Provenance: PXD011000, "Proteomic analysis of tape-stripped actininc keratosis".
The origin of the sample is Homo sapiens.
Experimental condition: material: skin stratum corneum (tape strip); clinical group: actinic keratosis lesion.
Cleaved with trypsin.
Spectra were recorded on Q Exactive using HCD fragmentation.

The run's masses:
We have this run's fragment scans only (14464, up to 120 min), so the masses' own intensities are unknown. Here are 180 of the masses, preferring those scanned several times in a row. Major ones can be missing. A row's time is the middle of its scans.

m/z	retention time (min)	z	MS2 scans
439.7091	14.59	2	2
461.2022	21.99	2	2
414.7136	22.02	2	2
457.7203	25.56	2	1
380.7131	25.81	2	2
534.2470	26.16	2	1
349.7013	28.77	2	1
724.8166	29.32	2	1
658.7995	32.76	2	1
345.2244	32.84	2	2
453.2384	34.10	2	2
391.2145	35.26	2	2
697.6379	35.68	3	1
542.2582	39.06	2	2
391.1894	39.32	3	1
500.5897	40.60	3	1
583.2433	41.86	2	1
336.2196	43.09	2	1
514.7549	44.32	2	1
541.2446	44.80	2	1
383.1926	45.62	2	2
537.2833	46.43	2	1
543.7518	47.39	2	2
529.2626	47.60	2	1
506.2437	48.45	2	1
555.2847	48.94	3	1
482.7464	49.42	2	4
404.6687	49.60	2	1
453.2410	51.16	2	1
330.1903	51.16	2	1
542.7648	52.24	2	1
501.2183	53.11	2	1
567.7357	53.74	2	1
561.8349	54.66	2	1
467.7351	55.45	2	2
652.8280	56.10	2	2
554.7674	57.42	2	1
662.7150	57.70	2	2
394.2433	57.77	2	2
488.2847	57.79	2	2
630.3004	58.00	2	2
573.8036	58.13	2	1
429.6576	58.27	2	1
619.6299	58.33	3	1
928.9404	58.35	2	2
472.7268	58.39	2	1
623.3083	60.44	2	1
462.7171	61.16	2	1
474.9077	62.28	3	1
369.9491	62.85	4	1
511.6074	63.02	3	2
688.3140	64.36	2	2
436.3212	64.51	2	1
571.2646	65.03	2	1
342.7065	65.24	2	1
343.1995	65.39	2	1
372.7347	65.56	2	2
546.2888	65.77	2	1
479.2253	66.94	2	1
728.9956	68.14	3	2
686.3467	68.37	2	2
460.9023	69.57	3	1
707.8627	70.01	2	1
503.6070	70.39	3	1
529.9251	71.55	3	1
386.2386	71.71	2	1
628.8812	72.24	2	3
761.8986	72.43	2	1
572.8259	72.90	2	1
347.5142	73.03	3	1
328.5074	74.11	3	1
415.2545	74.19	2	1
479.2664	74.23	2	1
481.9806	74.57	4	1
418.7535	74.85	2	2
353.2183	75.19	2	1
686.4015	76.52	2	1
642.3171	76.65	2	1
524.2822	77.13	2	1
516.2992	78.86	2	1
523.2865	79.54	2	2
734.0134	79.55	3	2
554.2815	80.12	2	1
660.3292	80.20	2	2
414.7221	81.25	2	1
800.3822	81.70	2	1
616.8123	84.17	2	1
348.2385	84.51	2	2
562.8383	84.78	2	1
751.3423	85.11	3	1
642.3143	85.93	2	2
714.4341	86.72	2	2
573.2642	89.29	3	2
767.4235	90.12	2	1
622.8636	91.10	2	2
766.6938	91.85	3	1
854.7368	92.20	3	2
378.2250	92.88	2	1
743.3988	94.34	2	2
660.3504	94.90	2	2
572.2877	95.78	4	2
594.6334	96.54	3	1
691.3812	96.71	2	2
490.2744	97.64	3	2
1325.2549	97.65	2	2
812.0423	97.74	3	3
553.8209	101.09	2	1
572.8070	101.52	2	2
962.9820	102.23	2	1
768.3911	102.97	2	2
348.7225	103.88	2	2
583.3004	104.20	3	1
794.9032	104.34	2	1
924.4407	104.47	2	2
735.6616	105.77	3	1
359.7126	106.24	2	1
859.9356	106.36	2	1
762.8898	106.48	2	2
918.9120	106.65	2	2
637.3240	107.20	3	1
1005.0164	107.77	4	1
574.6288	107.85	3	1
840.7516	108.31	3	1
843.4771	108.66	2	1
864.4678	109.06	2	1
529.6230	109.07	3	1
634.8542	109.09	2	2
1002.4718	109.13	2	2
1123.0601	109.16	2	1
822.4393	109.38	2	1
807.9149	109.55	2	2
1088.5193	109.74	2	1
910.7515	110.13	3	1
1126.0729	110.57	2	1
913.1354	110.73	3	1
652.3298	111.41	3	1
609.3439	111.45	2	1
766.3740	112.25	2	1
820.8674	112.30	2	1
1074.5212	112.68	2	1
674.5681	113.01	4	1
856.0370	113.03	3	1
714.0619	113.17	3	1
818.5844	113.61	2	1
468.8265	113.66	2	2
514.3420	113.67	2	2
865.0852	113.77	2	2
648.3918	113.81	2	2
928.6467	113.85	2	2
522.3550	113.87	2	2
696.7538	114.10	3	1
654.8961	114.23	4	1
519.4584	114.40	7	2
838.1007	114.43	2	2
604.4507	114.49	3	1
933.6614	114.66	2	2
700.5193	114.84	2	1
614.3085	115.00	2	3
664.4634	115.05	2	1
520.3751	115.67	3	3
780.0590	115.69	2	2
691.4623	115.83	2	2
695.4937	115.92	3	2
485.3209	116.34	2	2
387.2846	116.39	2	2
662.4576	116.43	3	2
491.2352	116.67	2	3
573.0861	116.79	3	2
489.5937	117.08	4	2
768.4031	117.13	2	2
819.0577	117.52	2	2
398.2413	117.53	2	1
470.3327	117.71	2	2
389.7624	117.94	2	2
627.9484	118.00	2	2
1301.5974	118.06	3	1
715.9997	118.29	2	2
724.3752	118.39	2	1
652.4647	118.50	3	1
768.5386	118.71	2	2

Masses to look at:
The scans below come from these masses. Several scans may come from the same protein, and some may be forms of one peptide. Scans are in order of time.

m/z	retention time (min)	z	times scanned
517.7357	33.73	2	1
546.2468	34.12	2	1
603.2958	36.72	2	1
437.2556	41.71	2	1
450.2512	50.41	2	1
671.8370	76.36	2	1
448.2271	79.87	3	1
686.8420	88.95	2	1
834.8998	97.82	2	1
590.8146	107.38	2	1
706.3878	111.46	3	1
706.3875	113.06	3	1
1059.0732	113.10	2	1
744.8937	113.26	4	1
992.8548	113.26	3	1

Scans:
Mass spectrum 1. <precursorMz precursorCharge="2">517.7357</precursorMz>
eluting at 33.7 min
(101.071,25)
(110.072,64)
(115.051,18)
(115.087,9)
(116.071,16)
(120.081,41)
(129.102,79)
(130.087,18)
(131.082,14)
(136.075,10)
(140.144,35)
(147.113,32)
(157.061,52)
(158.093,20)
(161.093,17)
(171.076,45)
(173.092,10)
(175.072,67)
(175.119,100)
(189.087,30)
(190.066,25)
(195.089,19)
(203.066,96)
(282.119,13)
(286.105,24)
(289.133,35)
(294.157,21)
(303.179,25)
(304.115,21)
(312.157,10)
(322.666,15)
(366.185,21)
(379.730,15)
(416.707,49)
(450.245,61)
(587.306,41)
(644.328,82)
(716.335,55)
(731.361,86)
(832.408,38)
First choice: SDTSGHFQR
Est. probability: 99%
From: Annexin A11 (ANXA11, P50995)
Explained peaks:
* 175.119 = y1
* 303.179 = y2
* 450.245 = y3
* 587.306 = y4
* 294.157 = y4++
* 644.328 = y5
* 322.666 = y5++
* 731.361 = y6
* 366.185 = y6++
* 832.408 = y7
* 416.707 = y7++
* 203.066 = b2
* 304.115 = b3
* 158.093 = y1-NH3
* 286.105 = b3-H2O
* 175.072 = a2
* 161.093 = int. TS-CO
* 171.076 = int. TS-H2O
* 189.087 = int. TS
* 195.089 = int. GH
* 282.119 = int. SGH
* 101.071 = imm Q
* 110.072 = imm H
* 120.081 = imm F

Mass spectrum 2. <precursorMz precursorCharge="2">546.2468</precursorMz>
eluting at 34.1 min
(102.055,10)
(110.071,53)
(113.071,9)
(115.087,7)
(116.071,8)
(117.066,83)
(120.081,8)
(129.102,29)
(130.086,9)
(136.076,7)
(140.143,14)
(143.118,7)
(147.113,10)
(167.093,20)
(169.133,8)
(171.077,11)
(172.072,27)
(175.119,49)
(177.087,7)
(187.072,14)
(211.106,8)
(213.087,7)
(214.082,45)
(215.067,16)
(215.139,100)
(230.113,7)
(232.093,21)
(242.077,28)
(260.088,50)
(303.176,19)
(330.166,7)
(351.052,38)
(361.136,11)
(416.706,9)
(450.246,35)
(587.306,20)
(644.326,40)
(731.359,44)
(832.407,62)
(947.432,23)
Relative to scan 1, this peptide measures about 57.02 Da heavier. Recurring here: scan 1's y1, y2, y3, y4, y5, y6, y7 and y7++. Moved by the same mass: scan 1's b2 to 260.088, b3 to 361.136.
First choice: [Carbamidomethyl]-SDTSGHFQR
Est. probability: 85%
From: Annexin A11 (ANXA11, P50995)
Explained peaks:
* 175.119 = y1
* 303.176 = y2
* 450.246 = y3
* 587.306 = y4
* 644.326 = y5
* 731.359 = y6
* 832.407 = y7
* 416.706 = y7++
* 947.432 = y8
* 260.088 = b2
* 361.136 = b3
* 242.077 = b2-H2O
* 117.066 = a1
* 232.093 = a2
* 110.071 = imm H
* 120.081 = imm F

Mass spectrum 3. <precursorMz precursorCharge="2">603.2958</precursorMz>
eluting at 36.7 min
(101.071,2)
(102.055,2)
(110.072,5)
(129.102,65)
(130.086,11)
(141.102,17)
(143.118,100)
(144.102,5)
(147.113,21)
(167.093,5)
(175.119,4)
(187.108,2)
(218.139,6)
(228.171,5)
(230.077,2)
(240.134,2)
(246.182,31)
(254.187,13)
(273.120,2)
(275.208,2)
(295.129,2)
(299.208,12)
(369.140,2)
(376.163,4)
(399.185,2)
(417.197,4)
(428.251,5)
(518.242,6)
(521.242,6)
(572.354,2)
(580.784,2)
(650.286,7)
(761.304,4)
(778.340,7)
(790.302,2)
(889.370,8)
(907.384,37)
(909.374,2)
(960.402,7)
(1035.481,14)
First choice: [Carbamidomethyl]-LKEQEC[Carbamidomethyl]DVK
Est. probability: 85%
From: Arginase-1 (ARG1, P05089)
Explained peaks:
* 147.113 = y1
* 246.182 = y2
* 521.242 = y4
* 650.286 = y5
* 778.340 = y6
* 907.384 = y7
* 1035.481 = y8
* 518.242 = y8++
* 299.208 = b2
* 428.251 = b3
* 960.402 = b7
* 129.102 = y1-H2O
* 130.086 = y1-NH3
* 228.171 = y2-H2O
* 889.370 = y7-H2O
* 143.118 = a1
* 101.071 = imm Q
* 102.055 = imm E

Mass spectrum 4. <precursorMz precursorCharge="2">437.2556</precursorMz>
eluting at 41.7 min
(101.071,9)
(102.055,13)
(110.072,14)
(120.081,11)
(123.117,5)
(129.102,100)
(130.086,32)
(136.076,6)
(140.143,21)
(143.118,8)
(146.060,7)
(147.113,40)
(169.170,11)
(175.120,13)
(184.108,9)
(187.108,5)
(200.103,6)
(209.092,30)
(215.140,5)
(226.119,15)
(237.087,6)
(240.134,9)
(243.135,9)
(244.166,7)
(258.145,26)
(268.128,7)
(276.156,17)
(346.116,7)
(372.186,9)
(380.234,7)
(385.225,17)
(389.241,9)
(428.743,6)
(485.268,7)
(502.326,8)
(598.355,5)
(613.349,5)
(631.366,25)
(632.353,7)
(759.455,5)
First choice: KQDLLEK
Est. probability: 90%
From: Fibrous sheath-interacting protein 2 (FSIP2, Q5CZC0)
Explained peaks:
* 147.113 = y1
* 276.156 = y2
* 389.241 = y3
* 502.326 = y4
* 372.186 = b3
* 485.268 = b4
* 243.135 = b4++
* 598.355 = b5
* 129.102 = y1-H2O
* 130.086 = y1-NH3
* 258.145 = y2-H2O
* 240.134 = b2-NH3
* 428.743 = precursor-NH3++
* 101.071 = imm Q
* 102.055 = imm E

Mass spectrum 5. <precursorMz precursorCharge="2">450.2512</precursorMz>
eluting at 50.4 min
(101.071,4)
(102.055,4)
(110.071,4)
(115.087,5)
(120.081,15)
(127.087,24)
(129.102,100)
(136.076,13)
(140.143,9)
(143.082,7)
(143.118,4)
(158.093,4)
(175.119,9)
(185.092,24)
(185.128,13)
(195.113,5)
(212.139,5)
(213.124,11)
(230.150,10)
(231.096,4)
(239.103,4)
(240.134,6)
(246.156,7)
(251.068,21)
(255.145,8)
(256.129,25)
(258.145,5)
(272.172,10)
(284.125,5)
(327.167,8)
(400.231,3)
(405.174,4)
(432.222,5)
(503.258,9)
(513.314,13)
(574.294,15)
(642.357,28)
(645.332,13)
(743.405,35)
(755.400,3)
First choice: [Carbamidomethyl]-VTELQPR
Est. probability: 85%
From: Prostasin (PRSS8, Q16651)
Explained peaks:
* 175.119 = y1
* 272.172 = y2
* 400.231 = y3
* 513.314 = y4
* 642.357 = y5
* 743.405 = y6
* 258.145 = b2
* 158.093 = y1-NH3
* 255.145 = y2-NH3
* 240.134 = b2-H2O
* 129.102 = a1
* 230.150 = a2
* 231.096 = int. TE
* 101.071 = imm Q
* 102.055 = imm E

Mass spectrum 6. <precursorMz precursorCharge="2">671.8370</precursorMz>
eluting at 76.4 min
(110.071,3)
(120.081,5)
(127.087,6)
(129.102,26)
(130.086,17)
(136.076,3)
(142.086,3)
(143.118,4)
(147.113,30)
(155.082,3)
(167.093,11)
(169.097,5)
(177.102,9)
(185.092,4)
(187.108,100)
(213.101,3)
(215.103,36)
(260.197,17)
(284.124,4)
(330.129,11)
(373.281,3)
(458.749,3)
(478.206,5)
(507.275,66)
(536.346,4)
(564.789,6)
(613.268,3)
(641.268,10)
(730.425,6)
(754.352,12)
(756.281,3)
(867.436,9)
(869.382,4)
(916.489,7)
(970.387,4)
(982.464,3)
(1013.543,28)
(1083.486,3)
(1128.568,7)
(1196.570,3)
First choice: DVDPGEH[Carbamidomethyl]YILK
Est. probability: 75%
From: Arginase-1 (ARG1, P05089), if the peptide is right
Explained peaks:
* 147.113 = y1
* 260.197 = y2
* 373.281 = y3
* 536.346 = y4
* 730.425 = y5
* 916.489 = y7
* 458.749 = y7++
* 1013.543 = y8
* 507.275 = y8++
* 1128.568 = y9
* 564.789 = y9++
* 215.103 = b2
* 330.129 = b3
* 970.387 = b8
* 1196.570 = b10
* 129.102 = y1-H2O
* 130.086 = y1-NH3
* 187.108 = a2
* 127.087 = int. PG-CO
* 155.082 = int. PG
* 284.124 = int. PGE
* 478.206 = int. PGEH[Carbamidomethyl]
* 641.268 = int. PGEH[Carbamidomethyl]Y
* 754.352 = int. PGEH[Carbamidomethyl]YI
* 110.071 = imm H
* 136.076 = imm Y

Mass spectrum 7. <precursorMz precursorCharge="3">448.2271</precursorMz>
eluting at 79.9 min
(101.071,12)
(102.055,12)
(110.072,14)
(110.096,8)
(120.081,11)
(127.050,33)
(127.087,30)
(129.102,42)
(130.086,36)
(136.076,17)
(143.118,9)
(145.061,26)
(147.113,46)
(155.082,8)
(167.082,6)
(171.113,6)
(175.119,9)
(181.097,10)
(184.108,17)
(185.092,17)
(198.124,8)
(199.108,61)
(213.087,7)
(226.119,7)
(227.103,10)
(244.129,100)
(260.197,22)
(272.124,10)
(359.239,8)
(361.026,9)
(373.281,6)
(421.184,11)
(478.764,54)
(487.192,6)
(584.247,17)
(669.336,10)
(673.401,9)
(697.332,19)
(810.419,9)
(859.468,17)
First choice: [Carbamidomethyl]-DVDPGEHYILK
Est. probability: 65%
Runners-up: D[Carbamidomethyl]VDPGEHYILK [5%]
Too few site-determining ions to place the modification firmly.
From: Arginase-1 (ARG1, P05089), if the peptide is right
Explained peaks for the leading candidate:
* 147.113 = y1
* 260.197 = y2
* 373.281 = y3
* 673.401 = y5
* 859.468 = y7
* 478.764 = y8++
* 272.124 = b2
* 129.102 = y1-H2O
* 130.086 = y1-NH3
* 145.061 = a1
* 244.129 = a2
* 127.087 = int. PG-CO
* 155.082 = int. PG
* 185.092 = int. DP-CO
* 213.087 = int. DP
* 421.184 = int. PGEH
* 487.192 = int. GEHY
* 584.247 = int. PGEHY
* 697.332 = int. PGEHYI
* 102.055 = imm E
* 110.072 = imm H
* 136.076 = imm Y

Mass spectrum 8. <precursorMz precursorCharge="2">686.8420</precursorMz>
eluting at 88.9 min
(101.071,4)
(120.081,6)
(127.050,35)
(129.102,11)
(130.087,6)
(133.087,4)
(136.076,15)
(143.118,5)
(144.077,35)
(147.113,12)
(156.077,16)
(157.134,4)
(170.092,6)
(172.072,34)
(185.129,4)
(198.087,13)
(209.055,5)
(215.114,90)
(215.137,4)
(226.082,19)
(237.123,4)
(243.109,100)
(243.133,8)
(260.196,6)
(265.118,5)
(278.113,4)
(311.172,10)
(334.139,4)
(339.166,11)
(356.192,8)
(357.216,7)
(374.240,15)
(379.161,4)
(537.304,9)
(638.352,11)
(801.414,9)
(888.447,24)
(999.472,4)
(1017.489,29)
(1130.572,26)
First choice: [Carbamidomethyl]-NALESYTYNIK
Est. probability: 75%
From: Heat shock-related 70 kDa protein 2 (HSPA2, P54652), if the peptide is right
Explained peaks:
* 147.113 = y1
* 260.196 = y2
* 374.240 = y3
* 537.304 = y4
* 638.352 = y5
* 801.414 = y6
* 888.447 = y7
* 1017.489 = y8
* 1130.572 = y9
* 172.072 = b1
* 243.109 = b2
* 356.192 = b3
* 129.102 = y1-H2O
* 130.087 = y1-NH3
* 357.216 = y3-NH3
* 999.472 = y8-H2O
* 226.082 = b2-NH3
* 339.166 = b3-NH3
* 144.077 = a1
* 215.114 = a2
* 157.134 = int. AL-CO
* 185.129 = int. AL
* 215.137 = int. LE-CO
* 237.123 = int. YT-CO
* 243.133 = int. LE
* 265.118 = int. YT
* 278.113 = int. YN
* 379.161 = int. TYN
* 136.076 = imm Y

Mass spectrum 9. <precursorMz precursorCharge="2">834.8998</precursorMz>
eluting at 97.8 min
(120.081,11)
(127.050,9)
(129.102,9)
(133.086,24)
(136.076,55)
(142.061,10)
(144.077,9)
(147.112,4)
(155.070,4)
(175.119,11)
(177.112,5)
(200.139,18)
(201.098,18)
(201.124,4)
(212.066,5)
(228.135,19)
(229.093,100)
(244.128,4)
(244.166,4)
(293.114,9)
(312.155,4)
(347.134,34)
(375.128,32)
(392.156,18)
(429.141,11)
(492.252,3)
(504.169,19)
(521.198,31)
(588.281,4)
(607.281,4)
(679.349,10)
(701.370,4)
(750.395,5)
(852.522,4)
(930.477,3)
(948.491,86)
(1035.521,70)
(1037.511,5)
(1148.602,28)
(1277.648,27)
First choice: [Carbamidomethyl]-NGYELSPTAAANFTR
Est. probability: 60%
From: Proteasome subunit beta type-2 (PSMB2, P49721), if the peptide is right
Explained peaks:
* 175.119 = y1
* 679.349 = y6
* 750.395 = y7
* 948.491 = y9
* 1035.521 = y10
* 1148.602 = y11
* 1277.648 = y12
* 229.093 = b2
* 392.156 = b3
* 521.198 = b4
* 930.477 = y9-H2O
* 212.066 = b2-NH3
* 375.128 = b3-NH3
* 504.169 = b4-NH3
* 144.077 = a1
* 201.098 = a2
* 201.124 = int. LS
* 244.128 = int. TAA
* 293.114 = int. YE
* 120.081 = imm F
* 136.076 = imm Y

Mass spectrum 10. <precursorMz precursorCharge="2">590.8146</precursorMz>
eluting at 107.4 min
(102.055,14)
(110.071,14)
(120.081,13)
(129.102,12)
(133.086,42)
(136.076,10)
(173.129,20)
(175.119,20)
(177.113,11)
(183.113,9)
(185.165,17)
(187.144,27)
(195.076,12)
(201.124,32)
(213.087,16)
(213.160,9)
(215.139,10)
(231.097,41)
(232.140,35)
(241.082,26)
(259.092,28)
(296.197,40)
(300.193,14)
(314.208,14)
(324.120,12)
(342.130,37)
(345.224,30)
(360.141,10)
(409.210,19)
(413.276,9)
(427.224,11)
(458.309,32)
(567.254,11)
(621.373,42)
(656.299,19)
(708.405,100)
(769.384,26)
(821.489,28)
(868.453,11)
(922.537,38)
First choice: EETLSYLLGR
Est. probability: 99%
From: Arginase-1 (ARG1, P05089)
Explained peaks:
* 175.119 = y1
* 232.140 = y2
* 345.224 = y3
* 458.309 = y4
* 621.373 = y5
* 708.405 = y6
* 821.489 = y7
* 922.537 = y8
* 259.092 = b2
* 360.141 = b3
* 241.082 = b2-H2O
* 342.130 = b3-H2O
* 102.055 = a1
* 231.097 = a2
* 173.129 = int. LS-CO
* 183.113 = int. LS-H2O
* 187.144 = int. TL-CO
* 201.124 = int. LS
* 215.139 = int. TL
* 136.076 = imm Y

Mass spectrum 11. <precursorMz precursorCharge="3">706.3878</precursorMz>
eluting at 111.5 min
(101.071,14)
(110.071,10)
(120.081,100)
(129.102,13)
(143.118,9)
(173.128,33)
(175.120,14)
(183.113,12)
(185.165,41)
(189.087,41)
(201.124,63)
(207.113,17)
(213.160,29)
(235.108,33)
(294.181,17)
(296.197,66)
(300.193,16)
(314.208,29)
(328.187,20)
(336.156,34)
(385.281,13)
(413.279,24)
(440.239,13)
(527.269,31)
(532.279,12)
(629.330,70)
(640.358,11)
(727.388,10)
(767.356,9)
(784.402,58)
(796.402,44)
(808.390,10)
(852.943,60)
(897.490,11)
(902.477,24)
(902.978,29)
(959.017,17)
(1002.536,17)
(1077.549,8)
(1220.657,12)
First choice: ISLVLGGDH[Carbamidomethyl]SLAIGSISGHAR
Est. probability: 65%
Runners-up: ISLVLGGD[Carbamidomethyl]HSLAIGSISGHAR [5%]
Too few site-determining ions to place the modification firmly.
From: Arginase-1 (ARG1, P05089), if the peptide is right
Explained peaks for the leading candidate:
* 175.120 = y1
* 440.239 = y4
* 527.269 = y5
* 640.358 = y6
* 727.388 = y7
* 784.402 = y8
* 897.490 = y9
* 796.402 = y16++
* 852.943 = y17++
* 902.477 = y18++
* 959.017 = y19++
* 1002.536 = y20++
* 201.124 = b2
* 314.208 = b3
* 413.279 = b4
* 1220.657 = b12
* 183.113 = b2-H2O
* 296.197 = b3-H2O
* 173.128 = a2
* 385.281 = a4
* 185.165 = int. LV-CO
* 213.160 = int. LV
* 300.193 = int. SLV
* 110.071 = imm H
* 902.978 = y18++ M+1

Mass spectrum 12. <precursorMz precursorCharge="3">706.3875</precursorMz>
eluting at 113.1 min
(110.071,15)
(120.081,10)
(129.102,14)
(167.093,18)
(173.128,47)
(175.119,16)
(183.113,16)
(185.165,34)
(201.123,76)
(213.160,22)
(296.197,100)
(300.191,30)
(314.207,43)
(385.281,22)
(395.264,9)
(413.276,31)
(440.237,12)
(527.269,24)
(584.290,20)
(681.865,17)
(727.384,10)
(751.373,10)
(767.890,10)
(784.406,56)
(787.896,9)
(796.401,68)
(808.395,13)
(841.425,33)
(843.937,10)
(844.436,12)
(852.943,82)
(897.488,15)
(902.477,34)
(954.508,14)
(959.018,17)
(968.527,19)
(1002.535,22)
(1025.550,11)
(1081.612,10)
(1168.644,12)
First choice: no confident match

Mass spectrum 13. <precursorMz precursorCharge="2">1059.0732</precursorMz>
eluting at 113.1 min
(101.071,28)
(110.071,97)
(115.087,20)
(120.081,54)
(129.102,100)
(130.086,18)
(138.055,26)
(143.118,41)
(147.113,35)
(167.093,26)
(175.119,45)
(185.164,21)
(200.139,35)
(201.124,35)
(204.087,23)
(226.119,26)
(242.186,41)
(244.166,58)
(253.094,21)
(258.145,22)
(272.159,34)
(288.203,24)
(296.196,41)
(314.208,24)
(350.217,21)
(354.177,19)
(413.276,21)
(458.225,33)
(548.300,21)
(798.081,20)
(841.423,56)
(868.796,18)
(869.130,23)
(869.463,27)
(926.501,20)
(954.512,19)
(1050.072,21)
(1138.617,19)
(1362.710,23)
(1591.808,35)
First choice: ISLVLGGDHSLAIGSISGH[Carbamidomethyl]AR
Est. probability: 35%
From: Arginase-1 (ARG1, P05089), if the peptide is right
Explained peaks:
* 175.119 = y1
* 841.423 = y8
* 954.512 = y9
* 1138.617 = y11
* 1362.710 = y13
* 1591.808 = y16
* 201.124 = b2
* 314.208 = b3
* 413.276 = b4
* 296.196 = b3-H2O
* 1050.072 = precursor-H2O++
* 258.145 = int. IGS
* 272.159 = int. SLA
* 110.071 = imm H

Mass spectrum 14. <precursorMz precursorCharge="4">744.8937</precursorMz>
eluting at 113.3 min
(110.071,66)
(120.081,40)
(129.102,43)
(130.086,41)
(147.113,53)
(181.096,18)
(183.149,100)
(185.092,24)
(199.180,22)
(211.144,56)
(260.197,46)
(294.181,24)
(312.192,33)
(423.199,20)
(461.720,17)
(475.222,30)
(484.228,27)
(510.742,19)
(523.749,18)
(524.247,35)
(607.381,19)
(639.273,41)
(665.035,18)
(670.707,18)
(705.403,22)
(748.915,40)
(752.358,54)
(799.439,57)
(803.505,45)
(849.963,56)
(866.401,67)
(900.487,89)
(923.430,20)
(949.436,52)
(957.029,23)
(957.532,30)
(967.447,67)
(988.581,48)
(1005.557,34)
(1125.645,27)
First choice: VDAHTDINTPLTTTSGNLHGQPVSFLLK
Est. probability: 99%
From: Arginase-1 (ARG1, P05089)
Explained peaks:
* 147.113 = y1
* 260.197 = y2
* 607.381 = y5
* 803.505 = y7
* 988.581 = y9
* 1125.645 = y10
* 705.403 = y13++
* 748.915 = y14++
* 799.439 = y15++
* 849.963 = y16++
* 900.487 = y17++
* 957.029 = y18++
* 1005.557 = y19++
* 670.707 = y19+++
* 423.199 = b4
* 524.247 = b5
* 639.273 = b6
* 752.358 = b7
* 866.401 = b8
* 967.447 = b9
* 484.228 = b9++
* 129.102 = y1-H2O
* 130.086 = y1-NH3
* 949.436 = b9-H2O
* 475.222 = b9-H2O++
* 523.749 = b10-H2O++
* 183.149 = int. PL-CO
* 211.144 = int. PL
* 294.181 = int. TPL-H2O
* 312.192 = int. TPL
* 110.071 = imm H
* 120.081 = imm F
* 957.532 = y18++ M+1

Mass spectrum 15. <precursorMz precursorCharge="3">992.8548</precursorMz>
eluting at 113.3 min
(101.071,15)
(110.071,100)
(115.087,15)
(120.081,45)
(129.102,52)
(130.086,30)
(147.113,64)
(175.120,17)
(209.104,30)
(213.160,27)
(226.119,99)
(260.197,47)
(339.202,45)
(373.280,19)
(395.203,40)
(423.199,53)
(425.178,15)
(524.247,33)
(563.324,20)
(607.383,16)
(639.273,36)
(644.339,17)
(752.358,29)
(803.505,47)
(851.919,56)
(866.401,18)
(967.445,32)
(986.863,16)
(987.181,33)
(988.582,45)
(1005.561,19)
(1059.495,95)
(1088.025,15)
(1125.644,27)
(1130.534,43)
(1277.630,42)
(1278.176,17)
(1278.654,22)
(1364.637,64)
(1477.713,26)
Same neutral mass as scan 14, in a different charge state and at about the same time. Shared peaks include scan 14's b9, y1, y2, y5, y7, y9, y10 and y19++.
First choice: VDAHTDINTPLTTTSGNLHGQPVSFLLK
Est. probability: 99%
From: Arginase-1 (ARG1, P05089)
Explained peaks:
* 147.113 = y1
* 260.197 = y2
* 373.280 = y3
* 607.383 = y5
* 803.505 = y7
* 988.582 = y9
* 1125.644 = y10
* 563.324 = y10++
* 1005.561 = y19++
* 423.199 = b4
* 524.247 = b5
* 639.273 = b6
* 752.358 = b7
* 866.401 = b8
* 967.445 = b9
* 129.102 = y1-H2O
* 130.086 = y1-NH3
* 395.203 = a4
* 987.181 = precursor-NH3+++
* 209.104 = int. AH
* 226.119 = int. QP
* 425.178 = int. DAHT
* 101.071 = imm Q
* 110.071 = imm H
* 120.081 = imm F

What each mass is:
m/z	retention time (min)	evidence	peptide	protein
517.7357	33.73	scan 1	SDTSGHFQR	ANXA11
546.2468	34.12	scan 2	[Carbamidomethyl]-SDTSGHFQR	ANXA11
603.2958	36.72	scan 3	[Carbamidomethyl]-LKEQEC[Carbamidomethyl]DVK	ARG1
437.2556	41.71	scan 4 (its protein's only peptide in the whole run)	KQDLLEK	FSIP2 (rests on one peptide)
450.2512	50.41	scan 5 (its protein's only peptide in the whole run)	[Carbamidomethyl]-VTELQPR	PRSS8 (rests on one peptide)
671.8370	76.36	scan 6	DVDPGEH[Carbamidomethyl]YILK (uncertain)	ARG1, if the peptide is right
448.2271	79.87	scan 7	[Carbamidomethyl]-DVDPGEHYILK (uncertain)	ARG1, if the peptide is right
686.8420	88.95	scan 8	[Carbamidomethyl]-NALESYTYNIK (uncertain)	HSPA2, if the peptide is right
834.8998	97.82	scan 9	[Carbamidomethyl]-NGYELSPTAAANFTR (uncertain)	PSMB2, if the peptide is right
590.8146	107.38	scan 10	EETLSYLLGR	ARG1
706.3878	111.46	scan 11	ISLVLGGDH[Carbamidomethyl]SLAIGSISGHAR (uncertain)	ARG1, if the peptide is right
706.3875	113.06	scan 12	not assigned	-
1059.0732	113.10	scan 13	ISLVLGGDHSLAIGSISGH[Carbamidomethyl]AR (only a guess)	ARG1, if the peptide is right
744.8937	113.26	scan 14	VDAHTDINTPLTTTSGNLHGQPVSFLLK	ARG1
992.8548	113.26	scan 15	VDAHTDINTPLTTTSGNLHGQPVSFLLK	ARG1

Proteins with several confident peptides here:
- Scans 3, 10, 14 and 15: 3 peptides of Arginase-1 (ARG1, P05089). These scans cover residues 40-48, 123-150 and 213-222 of its 322 residues. Scans 6, 7, 11 and 13 may belong here too.